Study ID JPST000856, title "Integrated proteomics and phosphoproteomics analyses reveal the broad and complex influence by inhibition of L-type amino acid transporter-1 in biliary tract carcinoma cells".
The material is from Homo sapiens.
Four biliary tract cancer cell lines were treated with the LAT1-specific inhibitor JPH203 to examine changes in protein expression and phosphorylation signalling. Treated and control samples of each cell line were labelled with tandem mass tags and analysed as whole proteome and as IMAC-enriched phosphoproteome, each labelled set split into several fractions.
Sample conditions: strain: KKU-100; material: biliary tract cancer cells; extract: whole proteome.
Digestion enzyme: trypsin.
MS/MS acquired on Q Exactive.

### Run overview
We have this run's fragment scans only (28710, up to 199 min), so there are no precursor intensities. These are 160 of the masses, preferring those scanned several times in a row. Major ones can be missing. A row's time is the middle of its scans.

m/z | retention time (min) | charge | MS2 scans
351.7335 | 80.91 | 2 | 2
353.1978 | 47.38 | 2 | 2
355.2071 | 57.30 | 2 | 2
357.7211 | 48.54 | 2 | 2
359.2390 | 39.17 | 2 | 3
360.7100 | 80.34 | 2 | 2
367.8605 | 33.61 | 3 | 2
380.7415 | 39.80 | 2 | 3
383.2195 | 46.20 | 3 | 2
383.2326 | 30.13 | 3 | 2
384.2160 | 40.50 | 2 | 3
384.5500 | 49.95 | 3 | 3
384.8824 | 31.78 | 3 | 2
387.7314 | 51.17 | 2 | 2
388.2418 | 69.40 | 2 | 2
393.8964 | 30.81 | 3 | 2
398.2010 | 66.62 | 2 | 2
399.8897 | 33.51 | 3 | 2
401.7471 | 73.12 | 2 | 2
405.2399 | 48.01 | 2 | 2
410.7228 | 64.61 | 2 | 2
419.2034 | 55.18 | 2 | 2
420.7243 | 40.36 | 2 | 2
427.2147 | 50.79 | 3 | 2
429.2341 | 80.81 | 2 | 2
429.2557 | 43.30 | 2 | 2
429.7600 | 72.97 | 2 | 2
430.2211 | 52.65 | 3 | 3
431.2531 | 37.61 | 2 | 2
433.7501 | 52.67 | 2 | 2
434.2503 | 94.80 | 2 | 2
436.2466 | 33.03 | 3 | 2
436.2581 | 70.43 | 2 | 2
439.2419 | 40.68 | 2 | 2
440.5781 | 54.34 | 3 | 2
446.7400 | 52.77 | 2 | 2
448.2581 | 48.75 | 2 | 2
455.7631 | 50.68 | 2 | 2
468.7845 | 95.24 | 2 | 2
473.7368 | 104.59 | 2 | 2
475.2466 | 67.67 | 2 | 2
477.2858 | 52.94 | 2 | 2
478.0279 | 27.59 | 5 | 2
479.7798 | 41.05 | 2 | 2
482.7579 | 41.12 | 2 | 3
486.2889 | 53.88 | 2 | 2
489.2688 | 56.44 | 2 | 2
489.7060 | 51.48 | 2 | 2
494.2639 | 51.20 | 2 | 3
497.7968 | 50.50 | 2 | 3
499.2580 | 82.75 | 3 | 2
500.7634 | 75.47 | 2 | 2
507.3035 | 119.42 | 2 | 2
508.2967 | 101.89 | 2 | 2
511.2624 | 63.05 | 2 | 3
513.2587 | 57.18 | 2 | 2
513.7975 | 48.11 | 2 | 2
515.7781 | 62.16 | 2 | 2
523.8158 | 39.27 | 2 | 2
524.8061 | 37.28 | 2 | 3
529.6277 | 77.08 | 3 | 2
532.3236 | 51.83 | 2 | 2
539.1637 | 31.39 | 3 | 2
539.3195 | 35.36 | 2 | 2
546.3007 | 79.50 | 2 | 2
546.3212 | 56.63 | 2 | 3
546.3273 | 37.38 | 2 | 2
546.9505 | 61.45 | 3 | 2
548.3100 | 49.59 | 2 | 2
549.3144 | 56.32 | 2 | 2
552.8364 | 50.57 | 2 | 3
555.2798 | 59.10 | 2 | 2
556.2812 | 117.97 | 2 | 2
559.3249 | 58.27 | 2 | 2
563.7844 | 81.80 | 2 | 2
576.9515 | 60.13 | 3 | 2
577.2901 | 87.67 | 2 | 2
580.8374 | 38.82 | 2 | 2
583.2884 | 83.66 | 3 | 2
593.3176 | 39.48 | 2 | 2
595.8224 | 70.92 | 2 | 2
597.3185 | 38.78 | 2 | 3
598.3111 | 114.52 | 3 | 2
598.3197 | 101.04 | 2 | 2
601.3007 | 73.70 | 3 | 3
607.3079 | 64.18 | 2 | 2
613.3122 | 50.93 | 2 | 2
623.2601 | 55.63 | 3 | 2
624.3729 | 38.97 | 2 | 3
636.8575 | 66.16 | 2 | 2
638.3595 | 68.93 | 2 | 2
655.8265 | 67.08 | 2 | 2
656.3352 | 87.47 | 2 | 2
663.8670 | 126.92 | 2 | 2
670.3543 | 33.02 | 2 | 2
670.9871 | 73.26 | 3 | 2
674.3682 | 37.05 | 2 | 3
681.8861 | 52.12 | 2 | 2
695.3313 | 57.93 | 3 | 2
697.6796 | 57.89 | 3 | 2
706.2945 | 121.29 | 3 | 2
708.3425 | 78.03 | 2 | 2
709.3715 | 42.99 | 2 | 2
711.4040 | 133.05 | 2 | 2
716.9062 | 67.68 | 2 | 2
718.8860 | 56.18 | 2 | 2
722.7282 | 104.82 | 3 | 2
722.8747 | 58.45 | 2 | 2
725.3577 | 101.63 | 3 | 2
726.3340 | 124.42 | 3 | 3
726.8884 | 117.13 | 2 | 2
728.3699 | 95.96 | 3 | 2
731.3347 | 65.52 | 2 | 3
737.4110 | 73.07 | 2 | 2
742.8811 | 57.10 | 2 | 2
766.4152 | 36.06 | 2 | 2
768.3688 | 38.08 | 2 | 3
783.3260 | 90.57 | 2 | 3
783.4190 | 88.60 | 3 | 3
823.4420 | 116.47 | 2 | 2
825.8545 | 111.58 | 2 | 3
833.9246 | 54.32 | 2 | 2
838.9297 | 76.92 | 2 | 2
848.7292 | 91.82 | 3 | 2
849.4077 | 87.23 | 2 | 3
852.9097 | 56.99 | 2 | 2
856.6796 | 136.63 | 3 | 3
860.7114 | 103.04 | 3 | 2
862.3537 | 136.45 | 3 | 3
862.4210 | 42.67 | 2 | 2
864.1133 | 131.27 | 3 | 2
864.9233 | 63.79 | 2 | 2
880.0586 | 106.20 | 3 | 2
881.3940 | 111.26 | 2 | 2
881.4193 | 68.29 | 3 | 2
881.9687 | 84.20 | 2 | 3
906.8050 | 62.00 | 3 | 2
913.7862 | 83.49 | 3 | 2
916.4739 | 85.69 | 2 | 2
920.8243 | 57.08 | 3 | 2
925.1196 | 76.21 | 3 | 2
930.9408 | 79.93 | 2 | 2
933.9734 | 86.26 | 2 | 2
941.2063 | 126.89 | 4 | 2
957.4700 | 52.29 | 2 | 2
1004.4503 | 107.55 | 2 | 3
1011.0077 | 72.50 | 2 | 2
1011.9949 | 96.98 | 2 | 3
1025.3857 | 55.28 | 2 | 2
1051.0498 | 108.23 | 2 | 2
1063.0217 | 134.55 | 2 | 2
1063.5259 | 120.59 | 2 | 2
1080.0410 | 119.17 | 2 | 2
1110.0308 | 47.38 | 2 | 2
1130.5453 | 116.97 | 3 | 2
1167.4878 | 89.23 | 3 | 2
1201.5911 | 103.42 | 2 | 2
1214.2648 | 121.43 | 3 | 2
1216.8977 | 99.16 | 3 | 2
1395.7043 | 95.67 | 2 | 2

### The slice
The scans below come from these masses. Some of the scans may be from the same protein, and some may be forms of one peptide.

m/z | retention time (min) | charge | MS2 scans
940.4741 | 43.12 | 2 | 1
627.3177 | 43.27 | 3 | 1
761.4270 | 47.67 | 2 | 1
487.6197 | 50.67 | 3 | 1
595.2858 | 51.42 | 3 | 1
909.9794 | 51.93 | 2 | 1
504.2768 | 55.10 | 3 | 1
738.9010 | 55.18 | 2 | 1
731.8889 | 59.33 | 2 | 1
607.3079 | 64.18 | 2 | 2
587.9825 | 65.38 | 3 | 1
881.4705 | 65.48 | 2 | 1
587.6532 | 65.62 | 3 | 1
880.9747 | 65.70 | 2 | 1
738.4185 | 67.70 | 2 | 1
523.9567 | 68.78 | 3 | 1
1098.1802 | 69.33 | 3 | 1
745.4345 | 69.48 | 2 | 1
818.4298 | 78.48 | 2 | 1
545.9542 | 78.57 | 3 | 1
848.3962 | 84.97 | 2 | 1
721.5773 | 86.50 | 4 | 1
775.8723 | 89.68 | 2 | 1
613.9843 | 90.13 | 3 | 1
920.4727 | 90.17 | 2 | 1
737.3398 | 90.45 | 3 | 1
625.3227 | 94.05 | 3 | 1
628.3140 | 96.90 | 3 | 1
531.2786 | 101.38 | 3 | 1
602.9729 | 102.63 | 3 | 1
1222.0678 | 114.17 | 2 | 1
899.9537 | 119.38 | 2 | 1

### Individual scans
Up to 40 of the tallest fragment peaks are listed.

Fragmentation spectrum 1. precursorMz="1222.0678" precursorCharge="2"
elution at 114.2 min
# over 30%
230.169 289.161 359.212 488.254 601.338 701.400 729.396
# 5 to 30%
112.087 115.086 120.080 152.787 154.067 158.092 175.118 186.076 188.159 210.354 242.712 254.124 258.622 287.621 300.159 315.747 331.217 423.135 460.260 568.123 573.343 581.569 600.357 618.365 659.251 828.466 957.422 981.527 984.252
Match: [+229.1629]-EELQVPTDETDFVC[+57.0215]FDGGR (confidence 0.90)
Annotation: 112.087 (immonium R-NH3), 120.080 (immonium F), 158.092 (y1-NH3), 175.118 (y1), 230.169 (tag ion), 289.161 (y3), 331.217 (a1), 359.212 (b1), 423.135 (int. C[+57.0215]FD), 460.260 (a2), 488.254 (b2), 573.343 (a3), 601.338 (b3), 659.251 (int. PTDETD), 701.400 (a4), 729.396 (b4), 828.466 (b5), 957.422 (y8)

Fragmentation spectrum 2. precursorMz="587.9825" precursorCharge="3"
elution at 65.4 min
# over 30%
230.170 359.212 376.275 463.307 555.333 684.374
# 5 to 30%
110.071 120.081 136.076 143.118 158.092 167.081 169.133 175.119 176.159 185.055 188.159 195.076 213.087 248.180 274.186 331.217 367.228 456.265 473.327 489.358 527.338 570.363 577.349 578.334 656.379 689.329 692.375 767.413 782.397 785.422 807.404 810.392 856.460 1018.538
Match: [+229.1629]-EPVETAVDNN[+0.9840]SK[+229.1629] (confidence 0.75) / [+229.1629]-EPVETAVDN[+0.9840]NSK[+229.1629] (confidence 0.25)
Annotation (top candidate): 230.170 (tag ion), 331.217 (a1), 359.212 (b1), 376.275 (y1), 456.265 (b2), 463.307 (y2), 527.338 (a3), 555.333 (b3), 578.334 (y3), 656.379 (a4), 684.374 (b4), 692.375 (y4), 767.413 (b5-H2O), 785.422 (b5), 807.404 (y5), 856.460 (b6)

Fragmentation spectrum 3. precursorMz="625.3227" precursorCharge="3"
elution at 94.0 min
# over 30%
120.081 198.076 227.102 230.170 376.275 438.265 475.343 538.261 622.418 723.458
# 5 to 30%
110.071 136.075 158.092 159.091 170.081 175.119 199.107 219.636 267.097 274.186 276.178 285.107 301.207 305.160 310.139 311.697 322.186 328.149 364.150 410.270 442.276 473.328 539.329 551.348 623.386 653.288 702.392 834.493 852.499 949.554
Match: [+229.1629]-AHLALEEDLN[+0.9840]SEFR (confidence 0.99)
Annotation: 110.071 (immonium H), 120.081 (immonium F), 158.092 (y1-NH3), 175.119 (y1), 219.636 (b2++), 230.170 (tag ion), 276.178 (b3++), 301.207 (b1), 305.160 (y2-NH3), 311.697 (b4++), 322.186 (y2), 364.150 (int. SEF), 410.270 (a2), 438.265 (b2), 538.261 (y4), 551.348 (b3), 653.288 (y5)

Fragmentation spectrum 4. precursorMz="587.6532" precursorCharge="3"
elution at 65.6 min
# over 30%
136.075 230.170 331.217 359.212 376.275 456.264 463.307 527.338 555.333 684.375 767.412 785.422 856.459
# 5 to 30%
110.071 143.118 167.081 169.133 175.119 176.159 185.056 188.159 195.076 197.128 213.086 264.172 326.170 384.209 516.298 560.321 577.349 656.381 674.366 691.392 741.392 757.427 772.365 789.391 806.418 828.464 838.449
Match: [+229.1629]-EPVETAVDNNSK[+229.1629] (confidence 0.99)
Annotation: 169.133 (int. PV-CO), 197.128 (int. PV), 230.170 (tag ion), 326.170 (int. PVE), 331.217 (a1), 359.212 (b1), 376.275 (y1), 456.264 (b2), 463.307 (y2), 527.338 (a3), 555.333 (b3), 560.321 (y3-NH3), 577.349 (y3), 656.381 (a4), 674.366 (y4-NH3), 684.375 (b4), 691.392 (y4), 757.427 (a5), 767.412 (b5-H2O), 785.422 (b5), 789.391 (y5-NH3), 806.418 (y5), 828.464 (a6), 838.449 (b6-H2O), 856.459 (b6)

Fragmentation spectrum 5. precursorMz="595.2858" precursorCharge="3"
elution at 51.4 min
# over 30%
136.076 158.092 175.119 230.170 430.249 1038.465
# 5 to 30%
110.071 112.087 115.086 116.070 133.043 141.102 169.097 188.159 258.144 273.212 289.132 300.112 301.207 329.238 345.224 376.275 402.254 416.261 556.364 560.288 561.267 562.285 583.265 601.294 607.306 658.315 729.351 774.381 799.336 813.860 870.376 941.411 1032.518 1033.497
Match: [+229.1629]-AEC[+57.0215]RPAASENYMR (confidence 0.99)
Annotation: 112.087 (immonium R-NH3), 133.043 (immonium C(cam)), 136.076 (immonium Y), 141.102 (int. PA-CO), 158.092 (y1-NH3), 169.097 (int. PA), 175.119 (y1), 230.170 (tag ion), 273.212 (a1), 289.132 (y2-NH3), 301.207 (b1), 402.254 (a2), 430.249 (b2), 562.285 (a3), 583.265 (y4), 601.294 (b9++), 658.315 (b10++), 729.351 (b4-NH3), 799.336 (y6), 870.376 (y7), 941.411 (y8), 1038.465 (y9)

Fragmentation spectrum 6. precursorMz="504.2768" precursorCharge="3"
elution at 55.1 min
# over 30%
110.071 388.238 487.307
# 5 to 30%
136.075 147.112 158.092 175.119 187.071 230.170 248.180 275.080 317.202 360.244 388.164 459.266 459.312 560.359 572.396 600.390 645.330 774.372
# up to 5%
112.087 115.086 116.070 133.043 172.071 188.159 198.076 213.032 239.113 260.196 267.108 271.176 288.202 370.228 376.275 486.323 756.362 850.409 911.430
Match: [+229.1629]-SAVLHEGEGNIR (confidence 0.99)
Annotation: 110.071 (immonium H), 112.087 (immonium R-NH3), 158.092 (y1-NH3), 172.071 (int. GN), 175.119 (y1), 187.071 (int. EG), 230.170 (tag ion), 239.113 (int. HE-CO), 267.108 (int. HE), 271.176 (y2-NH3), 288.202 (y2), 317.202 (b1), 360.244 (a2), 370.228 (b2-H2O), 388.238 (b2), 459.266 (y4), 459.312 (a3), 487.307 (b3), 572.396 (a4), 600.390 (b4), 645.330 (y6), 756.362 (y7-H2O), 774.372 (y7), 911.430 (y8)

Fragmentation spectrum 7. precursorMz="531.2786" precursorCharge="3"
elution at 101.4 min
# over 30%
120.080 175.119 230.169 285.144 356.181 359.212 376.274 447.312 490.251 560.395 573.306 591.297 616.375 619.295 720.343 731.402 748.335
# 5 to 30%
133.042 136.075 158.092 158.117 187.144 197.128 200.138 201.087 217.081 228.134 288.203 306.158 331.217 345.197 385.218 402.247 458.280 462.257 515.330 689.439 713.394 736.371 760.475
Match: [+229.1629]-EMEELDTLNIR (confidence 0.99)
Annotation: 158.092 (y1-NH3), 175.119 (y1), 200.138 (int. LN-CO), 217.081 (int. DT), 228.134 (int. LN), 230.169 (tag ion), 288.203 (y2), 331.217 (a1), 359.212 (b1), 385.218 (y3-NH3), 402.247 (y3), 462.257 (a2), 490.251 (b2), 515.330 (y4), 591.297 (a3), 616.375 (y5), 619.295 (b3), 713.394 (y6-H2O), 720.343 (a4), 731.402 (y6), 748.335 (b4)

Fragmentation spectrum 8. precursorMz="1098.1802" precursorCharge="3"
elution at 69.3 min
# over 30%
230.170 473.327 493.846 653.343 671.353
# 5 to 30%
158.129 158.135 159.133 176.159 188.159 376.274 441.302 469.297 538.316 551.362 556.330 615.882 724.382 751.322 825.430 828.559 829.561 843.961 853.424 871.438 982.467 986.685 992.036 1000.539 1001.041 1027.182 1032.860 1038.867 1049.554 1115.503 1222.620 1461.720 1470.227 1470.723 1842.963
Match: not identified

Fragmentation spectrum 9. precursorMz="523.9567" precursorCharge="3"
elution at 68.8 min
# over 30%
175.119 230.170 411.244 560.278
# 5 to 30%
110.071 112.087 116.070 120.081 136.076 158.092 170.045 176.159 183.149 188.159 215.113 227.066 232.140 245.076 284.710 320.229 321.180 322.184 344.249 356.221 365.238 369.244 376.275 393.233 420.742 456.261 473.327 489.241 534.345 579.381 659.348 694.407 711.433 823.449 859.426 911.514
Match: [+229.1629]-RPLDEAVAGAEGR (confidence 0.99)
Annotation: 112.087 (immonium R-NH3), 158.092 (y1-NH3), 175.119 (y1), 215.113 (y2-NH3), 230.170 (tag ion), 232.140 (y2), 356.221 (b4++), 420.742 (b5++), 456.261 (b6++), 489.241 (y5), 560.278 (y6), 579.381 (b3-NH3), 659.348 (y7), 694.407 (b4-NH3), 711.433 (b4), 823.449 (b5-NH3), 859.426 (y9), 911.514 (b6)

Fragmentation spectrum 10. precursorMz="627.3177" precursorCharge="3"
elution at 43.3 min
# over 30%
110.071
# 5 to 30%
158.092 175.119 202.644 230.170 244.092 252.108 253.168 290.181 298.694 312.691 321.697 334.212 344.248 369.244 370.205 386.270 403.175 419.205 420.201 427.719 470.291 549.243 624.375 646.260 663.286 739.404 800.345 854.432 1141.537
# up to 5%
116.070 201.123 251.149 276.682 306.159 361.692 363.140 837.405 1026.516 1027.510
Match: [+229.1629]-RTHN[+0.9840]DIIHNENMR (confidence 0.99)
Annotation: 110.071 (immonium H), 158.092 (y1-NH3), 175.119 (y1), 230.170 (tag ion), 244.092 (int. NE), 251.149 (int. IH), 252.108 (int. HN), 306.159 (y2), 312.691 (b3++), 361.692 (b4-NH3++), 370.205 (b4++), 386.270 (b1), 403.175 (y3-NH3), 419.205 (b5-NH3++), 420.201 (y3), 427.719 (b5++), 470.291 (b2-NH3), 549.243 (y4), 624.375 (b3), 646.260 (y5-NH3), 663.286 (y5), 739.404 (b4), 800.345 (y6), 837.405 (b5-NH3), 854.432 (b5), 1026.516 (y8), 1027.510 (y8 isotope), 1141.537 (y9)

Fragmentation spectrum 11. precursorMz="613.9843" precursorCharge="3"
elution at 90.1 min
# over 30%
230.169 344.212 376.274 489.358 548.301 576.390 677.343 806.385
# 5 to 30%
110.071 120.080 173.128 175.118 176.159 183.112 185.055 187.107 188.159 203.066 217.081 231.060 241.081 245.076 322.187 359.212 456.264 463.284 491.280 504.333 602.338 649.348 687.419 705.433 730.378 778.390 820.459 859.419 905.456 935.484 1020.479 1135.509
Match: [+229.1629]-NFGEEVDDESLK[+229.1629] (confidence 0.99)
Annotation: 120.080 (immonium F), 203.066 (int. DD-CO), 217.081 (int. ES), 230.169 (tag ion), 231.060 (int. DD), 245.076 (int. DE), 344.212 (b1), 376.274 (y1), 463.284 (a2), 489.358 (y2), 491.280 (b2), 548.301 (b3), 576.390 (y3), 649.348 (a4), 677.343 (b4), 687.419 (y4-H2O), 705.433 (y4), 778.390 (a5), 806.385 (b5), 820.459 (y5), 905.456 (b6), 935.484 (y6), 1020.479 (b7), 1135.509 (b8)

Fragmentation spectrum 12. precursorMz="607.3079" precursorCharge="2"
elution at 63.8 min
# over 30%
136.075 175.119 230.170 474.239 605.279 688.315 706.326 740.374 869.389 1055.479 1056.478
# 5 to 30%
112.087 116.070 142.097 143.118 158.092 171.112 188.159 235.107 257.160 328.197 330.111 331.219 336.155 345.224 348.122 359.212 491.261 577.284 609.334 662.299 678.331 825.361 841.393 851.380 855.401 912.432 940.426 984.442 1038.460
Match: [+229.1629]-EDMTYAVR (confidence 0.99)
Annotation: 112.087 (immonium R-NH3), 136.075 (immonium Y), 143.118 (int. AV-CO), 158.092 (y1-NH3), 171.112 (int. AV), 175.119 (y1), 230.170 (tag ion), 235.107 (int. YA), 257.160 (y2-NH3), 328.197 (y3-NH3), 330.111 (int. DMT-H2O), 331.219 (a1), 336.155 (int. TYA), 345.224 (y3), 348.122 (int. DMT), 359.212 (b1), 474.239 (b2), 491.261 (y4-NH3), 577.284 (a3), 605.279 (b3), 609.334 (y5), 678.331 (a4), 688.315 (b4-H2O), 706.326 (b4), 740.374 (y6), 841.393 (a5), 851.380 (b5-H2O), 855.401 (y7), 869.389 (b5), 912.432 (a6), 940.426 (b6)

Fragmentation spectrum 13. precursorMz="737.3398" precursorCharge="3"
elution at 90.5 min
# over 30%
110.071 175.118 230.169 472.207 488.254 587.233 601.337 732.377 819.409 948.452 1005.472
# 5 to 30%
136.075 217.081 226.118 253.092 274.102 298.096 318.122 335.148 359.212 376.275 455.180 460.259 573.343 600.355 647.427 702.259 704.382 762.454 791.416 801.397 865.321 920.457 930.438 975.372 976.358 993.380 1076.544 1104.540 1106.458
Match: [+229.1629]-EELMSEGVIQYDDHC[+57.0215]R (confidence 0.99)
Annotation: 110.071 (immonium H), 136.075 (immonium Y), 175.118 (y1), 217.081 (int. SE), 230.169 (tag ion), 253.092 (int. DH), 274.102 (int. SEG), 298.096 (int. HC[+57.0215]), 318.122 (y2-NH3), 335.148 (y2), 359.212 (b1), 455.180 (y3-NH3), 460.259 (a2), 472.207 (y3), 488.254 (b2), 573.343 (a3), 587.233 (y4), 601.337 (b3), 702.259 (y5), 704.382 (a4), 732.377 (b4), 791.416 (a5), 801.397 (b5-H2O), 819.409 (b5), 865.321 (y6), 920.457 (a6), 930.438 (b6-H2O), 948.452 (b6), 975.372 (y7-H2O), 976.358 (y7-NH3), 993.380 (y7), 1005.472 (b7), 1076.544 (a8), 1104.540 (b8), 1106.458 (y8)

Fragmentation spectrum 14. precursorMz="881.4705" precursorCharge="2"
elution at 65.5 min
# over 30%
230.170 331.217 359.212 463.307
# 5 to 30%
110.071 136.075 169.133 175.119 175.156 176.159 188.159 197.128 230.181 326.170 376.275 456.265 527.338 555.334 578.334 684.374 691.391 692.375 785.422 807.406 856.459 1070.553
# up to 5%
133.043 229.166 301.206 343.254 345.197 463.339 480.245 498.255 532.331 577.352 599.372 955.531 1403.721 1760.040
Relative to scan 4, this peptide measures about 0.99 Da heavier. The peaks in common include that scan's b1, b2, b3, b4, b5, b6, y1 and y2. Moved by the same mass: that scan's y3 to 578.334, y4 to 692.375, y5 to 807.406.
Match: [+229.1629]-EPVETAVDNN[+0.9840]SK[+229.1629] (confidence 0.90) / [+229.1629]-EPVETAVDN[+0.9840]NSK[+229.1629] (confidence 0.05)
Annotation (top candidate): 169.133 (int. PV-CO), 197.128 (int. PV), 230.170 (tag ion), 326.170 (int. PVE), 331.217 (a1), 359.212 (b1), 376.275 (y1), 456.265 (b2), 463.307 (y2), 498.255 (int. PVETA), 527.338 (a3), 555.334 (b3), 578.334 (y3), 684.374 (b4), 692.375 (y4), 785.422 (b5), 807.406 (y5), 856.459 (b6), 955.531 (b7), 1070.553 (b8), 1403.721 (y11)

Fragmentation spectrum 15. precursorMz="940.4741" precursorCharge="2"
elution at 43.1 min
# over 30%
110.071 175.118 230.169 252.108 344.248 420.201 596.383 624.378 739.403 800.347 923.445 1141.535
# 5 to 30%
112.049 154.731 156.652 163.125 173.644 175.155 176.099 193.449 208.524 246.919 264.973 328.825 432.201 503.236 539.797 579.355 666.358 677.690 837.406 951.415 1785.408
Match: none found

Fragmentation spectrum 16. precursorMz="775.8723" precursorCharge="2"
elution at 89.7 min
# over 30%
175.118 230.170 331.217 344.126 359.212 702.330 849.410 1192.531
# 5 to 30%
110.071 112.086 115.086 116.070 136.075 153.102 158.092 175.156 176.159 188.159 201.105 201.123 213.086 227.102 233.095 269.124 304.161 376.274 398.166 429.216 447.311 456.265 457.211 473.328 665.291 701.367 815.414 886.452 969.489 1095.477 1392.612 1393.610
Match: [+229.1629]-EPMDLATMEER (confidence 0.99)
Annotation: 112.086 (immonium R-NH3), 158.092 (y1-NH3), 175.118 (y1), 230.170 (tag ion), 233.095 (int. TM), 304.161 (y2), 331.217 (a1), 344.126 (int. PMD), 359.212 (b1), 456.265 (b2), 457.211 (int. PMDL), 665.291 (y5), 702.330 (b4), 815.414 (b5), 849.410 (y7), 886.452 (b6), 969.489 (b7-H2O), 1095.477 (y9), 1192.531 (y10)

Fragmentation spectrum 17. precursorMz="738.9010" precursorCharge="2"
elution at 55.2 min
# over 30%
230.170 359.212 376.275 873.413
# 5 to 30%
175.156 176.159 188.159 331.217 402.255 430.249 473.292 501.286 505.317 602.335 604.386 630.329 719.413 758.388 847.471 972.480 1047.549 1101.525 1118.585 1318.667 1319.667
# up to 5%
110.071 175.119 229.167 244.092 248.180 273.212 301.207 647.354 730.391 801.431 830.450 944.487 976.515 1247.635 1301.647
Match: [+229.1629]-EAAEQDVEK[+229.1629] (confidence 0.99)
Annotation: 230.170 (tag ion), 244.092 (int. QD), 331.217 (a1), 359.212 (b1), 376.275 (y1), 402.255 (a2), 430.249 (b2), 473.292 (a3), 501.286 (b3), 505.317 (y2), 602.335 (a4), 604.386 (y3), 630.329 (b4), 719.413 (y4), 730.391 (prec-NH3++), 758.388 (b5), 830.450 (y5-NH3), 847.471 (y5), 873.413 (b6), 944.487 (a7), 972.480 (b7), 976.515 (y6), 1047.549 (y7), 1101.525 (b8), 1118.585 (y8)

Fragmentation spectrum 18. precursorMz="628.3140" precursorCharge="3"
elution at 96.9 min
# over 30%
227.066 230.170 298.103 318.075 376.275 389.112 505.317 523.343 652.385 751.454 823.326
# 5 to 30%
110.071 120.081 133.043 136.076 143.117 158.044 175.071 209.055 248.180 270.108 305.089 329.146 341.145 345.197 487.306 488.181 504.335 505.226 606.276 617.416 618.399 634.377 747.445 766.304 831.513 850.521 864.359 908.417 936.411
Match: [+229.1629]-N[+0.9840]C[+57.0215]TC[+57.0215]GLAEELEK[+229.1629] (confidence 0.99)
Annotation: 133.043 (immonium C(cam)), 230.170 (tag ion), 345.197 (b1), 376.275 (y1), 487.306 (y2-H2O), 505.226 (b2), 505.317 (y2), 606.276 (b3), 618.399 (y3), 747.445 (y4), 766.304 (b4), 823.326 (b5), 908.417 (a6), 936.411 (b6)

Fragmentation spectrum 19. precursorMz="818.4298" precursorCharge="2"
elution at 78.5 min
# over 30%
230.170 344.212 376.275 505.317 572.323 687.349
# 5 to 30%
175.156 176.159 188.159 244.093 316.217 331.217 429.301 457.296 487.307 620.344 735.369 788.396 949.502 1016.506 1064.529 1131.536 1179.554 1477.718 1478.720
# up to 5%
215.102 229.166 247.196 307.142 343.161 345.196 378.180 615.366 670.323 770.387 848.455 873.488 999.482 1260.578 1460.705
Match: [+229.1629]-NLDDTIDDEK[+229.1629] (confidence 0.99)
Annotation: 230.170 (tag ion), 316.217 (a1), 344.212 (b1), 376.275 (y1), 429.301 (a2), 457.296 (b2), 487.307 (y2-H2O), 505.317 (y2), 572.323 (b3), 620.344 (y3), 670.323 (b4-NH3), 687.349 (b4), 735.369 (y4), 770.387 (b5-H2O), 788.396 (b5), 848.455 (y5), 949.502 (y6), 999.482 (b7-NH3), 1016.506 (b7), 1064.529 (y7), 1131.536 (b8), 1179.554 (y8), 1260.578 (b9)

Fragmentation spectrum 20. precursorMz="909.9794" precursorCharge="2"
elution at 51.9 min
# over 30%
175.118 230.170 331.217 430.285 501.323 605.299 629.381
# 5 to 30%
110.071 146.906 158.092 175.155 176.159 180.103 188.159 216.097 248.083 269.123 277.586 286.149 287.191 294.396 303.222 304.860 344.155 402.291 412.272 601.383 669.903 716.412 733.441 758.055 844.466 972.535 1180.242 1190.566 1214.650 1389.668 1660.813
Match: [+229.1629]-TVAQSQQLETNSQR (confidence 0.99)
Annotation: 158.092 (y1-NH3), 175.118 (y1), 216.097 (int. QS), 230.170 (tag ion), 286.149 (y2-NH3), 303.222 (a1), 331.217 (b1), 344.155 (int. QSQ), 402.291 (a2), 412.272 (b2-H2O), 430.285 (b2), 501.323 (b3), 601.383 (a4), 605.299 (y5), 629.381 (b4), 716.412 (b5), 844.466 (b6), 972.535 (b7), 1190.566 (y10), 1214.650 (b9), 1389.668 (y12)

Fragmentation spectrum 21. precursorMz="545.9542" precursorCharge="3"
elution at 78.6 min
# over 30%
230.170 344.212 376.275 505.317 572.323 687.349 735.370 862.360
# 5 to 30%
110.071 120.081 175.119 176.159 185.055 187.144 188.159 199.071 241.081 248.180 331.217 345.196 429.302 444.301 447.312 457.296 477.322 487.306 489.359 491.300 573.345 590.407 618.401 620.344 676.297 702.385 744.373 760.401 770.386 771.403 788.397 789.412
Same neutral mass as scan 19, at another charge and at about the same time. The peaks in common include scan 19's b2, b3, b4, b5, y1, y2, y3 and y4.
Match: [+229.1629]-NLDDTIDDEK[+229.1629] (confidence 0.99)
Annotation: 230.170 (tag ion), 344.212 (b1), 376.275 (y1), 429.302 (a2), 457.296 (b2), 487.306 (y2-H2O), 505.317 (y2), 572.323 (b3), 620.344 (y3), 687.349 (b4), 735.370 (y4), 760.401 (a5), 770.386 (b5-H2O), 788.397 (b5)

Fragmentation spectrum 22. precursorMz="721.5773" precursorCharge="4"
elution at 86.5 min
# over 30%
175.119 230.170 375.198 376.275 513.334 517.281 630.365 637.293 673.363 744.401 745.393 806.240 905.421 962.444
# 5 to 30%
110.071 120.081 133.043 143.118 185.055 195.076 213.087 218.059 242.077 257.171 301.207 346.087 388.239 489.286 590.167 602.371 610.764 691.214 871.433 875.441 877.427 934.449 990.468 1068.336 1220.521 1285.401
Match: [+229.1629]-GTELDC[+57.0215]GIETDSGVDDDMAC[+57.0215]HK[+229.1629] (confidence 0.99)
Annotation: 110.071 (immonium H), 133.043 (immonium C(cam)), 218.059 (int. C[+57.0215]G), 230.170 (tag ion), 257.171 (y2++), 346.087 (int. DDD), 376.275 (y1), 388.239 (b2), 489.286 (a3), 513.334 (y2), 517.281 (b3), 602.371 (a4), 610.764 (y8++), 630.365 (b4), 673.363 (y3), 744.401 (y4), 745.393 (b5), 875.441 (y5), 877.427 (a6), 905.421 (b6), 934.449 (a7), 962.444 (b7), 990.468 (y6), 1220.521 (y8)

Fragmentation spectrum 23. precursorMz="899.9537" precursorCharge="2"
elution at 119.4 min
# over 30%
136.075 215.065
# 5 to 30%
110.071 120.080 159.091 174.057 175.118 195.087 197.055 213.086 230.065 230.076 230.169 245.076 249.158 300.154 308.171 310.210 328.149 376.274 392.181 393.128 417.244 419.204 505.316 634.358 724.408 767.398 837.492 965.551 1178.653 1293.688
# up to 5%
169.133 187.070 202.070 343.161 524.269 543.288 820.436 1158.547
Match: unidentified

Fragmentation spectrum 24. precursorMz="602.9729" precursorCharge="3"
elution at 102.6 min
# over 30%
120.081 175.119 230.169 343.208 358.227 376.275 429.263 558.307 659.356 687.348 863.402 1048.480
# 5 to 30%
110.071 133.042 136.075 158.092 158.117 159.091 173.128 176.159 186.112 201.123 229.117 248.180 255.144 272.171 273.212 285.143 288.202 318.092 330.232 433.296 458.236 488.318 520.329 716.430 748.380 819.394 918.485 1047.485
Match: [+229.1629]-QAEEMASDDLSLIR (confidence 0.99)
Annotation: 158.092 (y1-NH3), 175.119 (y1), 230.169 (tag ion), 288.202 (y2), 318.092 (int. SDD), 330.232 (a1), 358.227 (b1), 429.263 (b2), 488.318 (y4), 558.307 (b3), 659.356 (a4), 687.348 (b4), 716.430 (y6), 918.485 (y8)

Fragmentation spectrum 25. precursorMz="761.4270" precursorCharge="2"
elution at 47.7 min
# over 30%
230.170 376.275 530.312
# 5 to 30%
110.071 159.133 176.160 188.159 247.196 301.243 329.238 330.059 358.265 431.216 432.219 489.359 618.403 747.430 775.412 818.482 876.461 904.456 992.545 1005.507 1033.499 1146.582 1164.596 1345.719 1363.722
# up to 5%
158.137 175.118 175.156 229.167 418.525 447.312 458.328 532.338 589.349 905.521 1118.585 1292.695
Match: [+229.1629]-KGDSSAEELK[+229.1629] (confidence 0.70) / K[+229.1629]GDSSAEELK[+229.1629] (confidence 0.25)
Annotation (top candidate): 230.170 (tag ion), 358.265 (b1), 376.275 (y1), 489.359 (y2), 530.312 (b3), 618.403 (y3), 775.412 (b6), 818.482 (y5), 876.461 (a7), 904.456 (b7), 905.521 (y6), 992.545 (y7), 1005.507 (a8), 1033.499 (b8), 1118.585 (a9), 1146.582 (b9), 1164.596 (y9)

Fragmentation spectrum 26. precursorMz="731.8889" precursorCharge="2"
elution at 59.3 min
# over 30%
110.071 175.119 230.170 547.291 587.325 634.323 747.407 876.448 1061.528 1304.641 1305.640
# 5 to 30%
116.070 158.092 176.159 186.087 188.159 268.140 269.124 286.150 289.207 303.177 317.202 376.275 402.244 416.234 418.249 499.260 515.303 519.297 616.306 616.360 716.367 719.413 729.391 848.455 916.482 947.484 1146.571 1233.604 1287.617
Match: [+229.1629]-STESLQ[+0.9840]ANVQR (confidence 0.99)
Annotation: 158.092 (y1-NH3), 175.119 (y1), 186.087 (int. AN), 230.170 (tag ion), 286.150 (y2-NH3), 289.207 (a1), 303.177 (y2), 317.202 (b1), 402.244 (y3), 418.249 (b2), 499.260 (y4-NH3), 519.297 (a3), 547.291 (b3), 587.325 (y5), 616.306 (b4-H2O), 634.323 (b4), 716.367 (y6), 719.413 (a5), 729.391 (b5-H2O), 747.407 (b5), 848.455 (a6), 876.448 (b6), 916.482 (y8), 947.484 (b7), 1061.528 (b8), 1146.571 (y10)

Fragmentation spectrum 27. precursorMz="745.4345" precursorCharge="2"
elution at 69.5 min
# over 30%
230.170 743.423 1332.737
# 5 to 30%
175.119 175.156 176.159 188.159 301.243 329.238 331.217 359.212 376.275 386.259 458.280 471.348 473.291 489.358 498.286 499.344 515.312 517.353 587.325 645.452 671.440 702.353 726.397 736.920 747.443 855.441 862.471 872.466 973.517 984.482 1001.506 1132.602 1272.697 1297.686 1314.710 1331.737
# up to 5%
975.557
Match: [+229.1629]-ERLDEELK[+229.1629] (confidence 0.99)
Annotation: 230.170 (tag ion), 331.217 (a1), 359.212 (b1), 376.275 (y1), 471.348 (y2-H2O), 489.358 (y2), 498.286 (b2-NH3), 515.312 (b2), 726.397 (b4-NH3), 736.920 (prec-NH3++), 743.423 (b4), 747.443 (y4), 855.441 (b5-NH3), 862.471 (y5), 872.466 (b5), 973.517 (a6), 975.557 (y6), 984.482 (b6-NH3), 1001.506 (b6)

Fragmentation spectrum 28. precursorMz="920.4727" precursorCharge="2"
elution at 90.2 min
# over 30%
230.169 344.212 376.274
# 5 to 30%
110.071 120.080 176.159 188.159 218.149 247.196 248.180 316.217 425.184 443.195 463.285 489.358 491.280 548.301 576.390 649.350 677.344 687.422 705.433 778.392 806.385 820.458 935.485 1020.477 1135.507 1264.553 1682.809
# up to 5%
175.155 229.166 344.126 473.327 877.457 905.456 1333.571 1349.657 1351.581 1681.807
Same neutral mass as scan 11, in a different charge state and at about the same time. The peaks in common include that scan's b7, b8, y1, y2, y3, y4, y5 and y6.
Match: [+229.1629]-NFGEEVDDESLK[+229.1629] (confidence 0.99)
Annotation: 120.080 (immonium F), 230.169 (tag ion), 316.217 (a1), 344.212 (b1), 376.274 (y1), 463.285 (a2), 489.358 (y2), 491.280 (b2), 548.301 (b3), 576.390 (y3), 649.350 (a4), 677.344 (b4), 687.422 (y4-H2O), 705.433 (y4), 778.392 (a5), 806.385 (b5), 820.458 (y5), 877.457 (a6), 905.456 (b6), 935.485 (y6), 1020.477 (b7), 1135.507 (b8), 1264.553 (b9), 1333.571 (b10-H2O), 1349.657 (y10), 1351.581 (b10)

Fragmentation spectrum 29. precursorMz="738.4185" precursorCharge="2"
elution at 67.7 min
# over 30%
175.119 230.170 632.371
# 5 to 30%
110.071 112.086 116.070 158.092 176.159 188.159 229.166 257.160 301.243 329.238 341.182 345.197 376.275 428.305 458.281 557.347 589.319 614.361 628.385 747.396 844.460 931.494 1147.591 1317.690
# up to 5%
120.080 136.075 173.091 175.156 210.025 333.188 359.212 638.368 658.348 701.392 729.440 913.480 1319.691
Match: [+229.1629]-VVEATN[+0.9840]SVTAVR (confidence 0.99)
Annotation: 112.086 (immonium R-NH3), 158.092 (y1-NH3), 173.091 (int. AT), 175.119 (y1), 230.170 (tag ion), 257.160 (y2-NH3), 301.243 (a1), 329.238 (b1), 428.305 (b2), 557.347 (b3), 614.361 (y6-H2O), 628.385 (b4), 632.371 (y6), 747.396 (y7), 844.460 (b6), 913.480 (b7-H2O), 931.494 (b7), 1147.591 (y11)

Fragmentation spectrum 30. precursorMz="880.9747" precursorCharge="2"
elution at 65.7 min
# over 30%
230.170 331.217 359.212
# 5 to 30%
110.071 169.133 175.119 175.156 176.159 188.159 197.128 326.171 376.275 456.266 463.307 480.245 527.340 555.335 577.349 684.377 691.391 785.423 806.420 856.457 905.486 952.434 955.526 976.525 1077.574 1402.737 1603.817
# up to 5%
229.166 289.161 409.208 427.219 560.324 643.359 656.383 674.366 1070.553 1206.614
Same neutral mass as scan 4, at another charge and at about the same time. Recurring here: that scan's b4, b5, b6, y1, y2, y3, y4 and y5.
Match: [+229.1629]-EPVETAVDNNSK[+229.1629] (confidence 0.99)
Annotation: 169.133 (int. PV-CO), 197.128 (int. PV), 230.170 (tag ion), 326.171 (int. PVE), 331.217 (a1), 359.212 (b1), 376.275 (y1), 427.219 (int. PVET), 456.266 (b2), 463.307 (y2), 527.340 (a3), 555.335 (b3), 560.324 (y3-NH3), 577.349 (y3), 656.383 (a4), 674.366 (y4-NH3), 684.377 (b4), 691.391 (y4), 785.423 (b5), 806.420 (y5), 856.457 (b6), 905.486 (y6), 955.526 (b7), 976.525 (y7), 1070.553 (b8), 1077.574 (y8), 1206.614 (y9), 1402.737 (y11)

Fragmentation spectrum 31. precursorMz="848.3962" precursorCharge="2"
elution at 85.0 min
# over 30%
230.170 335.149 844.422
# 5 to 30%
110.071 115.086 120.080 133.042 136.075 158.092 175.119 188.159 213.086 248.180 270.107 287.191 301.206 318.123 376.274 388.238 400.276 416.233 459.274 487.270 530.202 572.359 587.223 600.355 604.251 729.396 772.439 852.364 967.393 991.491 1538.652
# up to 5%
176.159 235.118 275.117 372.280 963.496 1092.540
Match: [+229.1629]-GEALEDFTGPDC[+57.0215]R (confidence 0.99)
Annotation: 120.080 (immonium F), 133.042 (immonium C(cam)), 158.092 (y1-NH3), 175.119 (y1), 213.086 (int. PD), 230.170 (tag ion), 270.107 (int. GPD), 287.191 (b1), 318.123 (y2-NH3), 335.149 (y2), 388.238 (a2), 416.233 (b2), 459.274 (a3), 487.270 (b3), 530.202 (y4-NH3), 572.359 (a4), 587.223 (y5-NH3), 600.355 (b4), 604.251 (y5), 729.396 (b5), 844.422 (b6), 852.364 (y7), 963.496 (a7), 967.393 (y8), 991.491 (b7), 1092.540 (b8)

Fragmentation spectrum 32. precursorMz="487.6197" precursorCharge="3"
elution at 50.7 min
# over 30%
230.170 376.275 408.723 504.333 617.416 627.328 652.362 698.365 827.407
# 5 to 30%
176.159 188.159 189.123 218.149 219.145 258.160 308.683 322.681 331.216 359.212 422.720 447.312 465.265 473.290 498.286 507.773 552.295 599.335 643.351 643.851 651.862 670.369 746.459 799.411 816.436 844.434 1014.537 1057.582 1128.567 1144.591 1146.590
Match: [+229.1629]-EREAELGAK[+229.1629] (confidence 0.99)
Annotation: 230.170 (tag ion), 258.160 (b2++), 322.681 (b3++), 331.216 (a1), 359.212 (b1), 376.275 (y1), 422.720 (b5++), 447.312 (y2), 498.286 (b2-NH3), 504.333 (y3), 507.773 (b7++), 617.416 (y4), 627.328 (b3-NH3), 698.365 (b4-NH3), 746.459 (y5), 816.436 (a5), 827.407 (b5-NH3), 844.434 (b5), 1014.537 (b7)

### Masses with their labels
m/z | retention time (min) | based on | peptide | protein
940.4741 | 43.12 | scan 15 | not assigned | -
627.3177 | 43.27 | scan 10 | [+229.1629]-RTHN[+0.9840]DIIHNENMR | EZR
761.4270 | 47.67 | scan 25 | [+229.1629]-KGDSSAEELK[+229.1629] (site uncertain) | RPL13
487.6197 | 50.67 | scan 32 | [+229.1629]-EREAELGAK[+229.1629] | PABPC4
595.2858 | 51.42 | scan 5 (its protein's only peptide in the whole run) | [+229.1629]-AEC[+57.0215]RPAASENYMR | GTF2F2 (rests on one peptide)
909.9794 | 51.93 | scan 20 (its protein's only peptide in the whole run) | [+229.1629]-TVAQSQQLETNSQR | RFC3 (rests on one peptide)
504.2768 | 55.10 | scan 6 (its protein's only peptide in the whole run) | [+229.1629]-SAVLHEGEGNIR | VPS41 (rests on one peptide)
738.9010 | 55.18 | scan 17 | [+229.1629]-EAAEQDVEK[+229.1629] | RPL13
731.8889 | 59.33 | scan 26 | [+229.1629]-STESLQ[+0.9840]ANVQR | RPL13
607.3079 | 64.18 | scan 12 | [+229.1629]-EDMTYAVR | SRSF1
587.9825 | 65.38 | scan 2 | [+229.1629]-EPVETAVDNN[+0.9840]SK[+229.1629] (site uncertain) | CIAPIN1
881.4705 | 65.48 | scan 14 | [+229.1629]-EPVETAVDNN[+0.9840]SK[+229.1629] (site uncertain) | CIAPIN1
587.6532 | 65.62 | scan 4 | [+229.1629]-EPVETAVDNNSK[+229.1629] | CIAPIN1
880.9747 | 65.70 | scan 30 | [+229.1629]-EPVETAVDNNSK[+229.1629] | CIAPIN1
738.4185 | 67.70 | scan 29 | [+229.1629]-VVEATN[+0.9840]SVTAVR | ATRX
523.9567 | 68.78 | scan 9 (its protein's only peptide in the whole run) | [+229.1629]-RPLDEAVAGAEGR | DENND6A (rests on one peptide)
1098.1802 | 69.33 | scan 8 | not assigned | -
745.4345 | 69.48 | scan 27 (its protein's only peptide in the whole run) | [+229.1629]-ERLDEELK[+229.1629] | PAM16 (or a close relative) (rests on one peptide)
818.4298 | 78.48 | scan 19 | [+229.1629]-NLDDTIDDEK[+229.1629] | PABPC4 (or a close relative)
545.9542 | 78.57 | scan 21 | [+229.1629]-NLDDTIDDEK[+229.1629] | PABPC4 (or a close relative)
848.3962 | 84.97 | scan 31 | [+229.1629]-GEALEDFTGPDC[+57.0215]R | MIA3
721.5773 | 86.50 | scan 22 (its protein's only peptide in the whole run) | [+229.1629]-GTELDC[+57.0215]GIETDSGVDDDMAC[+57.0215]HK[+229.1629] | CASP3 (rests on one peptide)
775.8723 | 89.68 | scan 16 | [+229.1629]-EPMDLATMEER | BPTF
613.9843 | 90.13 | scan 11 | [+229.1629]-NFGEEVDDESLK[+229.1629] | PABPC4
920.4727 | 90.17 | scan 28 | [+229.1629]-NFGEEVDDESLK[+229.1629] | PABPC4
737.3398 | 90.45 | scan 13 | [+229.1629]-EELMSEGVIQYDDHC[+57.0215]R | BPTF
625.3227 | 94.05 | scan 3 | [+229.1629]-AHLALEEDLN[+0.9840]SEFR | ATRX
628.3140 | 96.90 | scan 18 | [+229.1629]-N[+0.9840]C[+57.0215]TC[+57.0215]GLAEELEK[+229.1629] | CIAPIN1
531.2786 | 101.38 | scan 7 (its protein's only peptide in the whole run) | [+229.1629]-EMEELDTLNIR | DCAF6 (rests on one peptide)
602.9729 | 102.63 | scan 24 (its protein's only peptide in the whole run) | [+229.1629]-QAEEMASDDLSLIR | BIRC2 (rests on one peptide)
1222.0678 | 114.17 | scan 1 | [+229.1629]-EELQVPTDETDFVC[+57.0215]FDGGR | MIA3
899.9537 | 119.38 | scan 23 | not assigned | -

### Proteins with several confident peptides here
- Scans 1 and 31: 2 peptides of Transport and Golgi organization protein 1 homolog (MIA3, Q5JRA6). These scans cover residues 50-62 and 111-129 of its 1907 residues.
- Scans 2, 4, 14, 18 and 30: 2 peptides of Anamorsin (CIAPIN1, Q6FI81). These scans cover residues 97-108 and 248-259 of its 312 residues.
- Scans 3 and 29: 2 peptides of Transcriptional regulator ATRX (ATRX, P46100). These scans cover residues 405-418 and 2335-2346 of its 2492 residues.
- Scans 11, 19, 21, 28 and 32: 3 peptides of Polyadenylate-binding protein 4 (PABPC4, Q13310). These scans cover residues 178-186, 197-208 and 300-309 of its 644 residues. 1 of the peptides could also come from a close relative.
- Scans 13 and 16: 2 peptides of Nucleosome-remodeling factor subunit BPTF (BPTF, Q12830). These scans cover residues 379-394 and 2970-2980 of its 3046 residues.
- Scans 17, 25 and 26: 3 peptides of Large ribosomal subunit protein eL13 (RPL13, P26373). These scans cover residues 106-116, 136-145 and 201-209 of its 211 residues.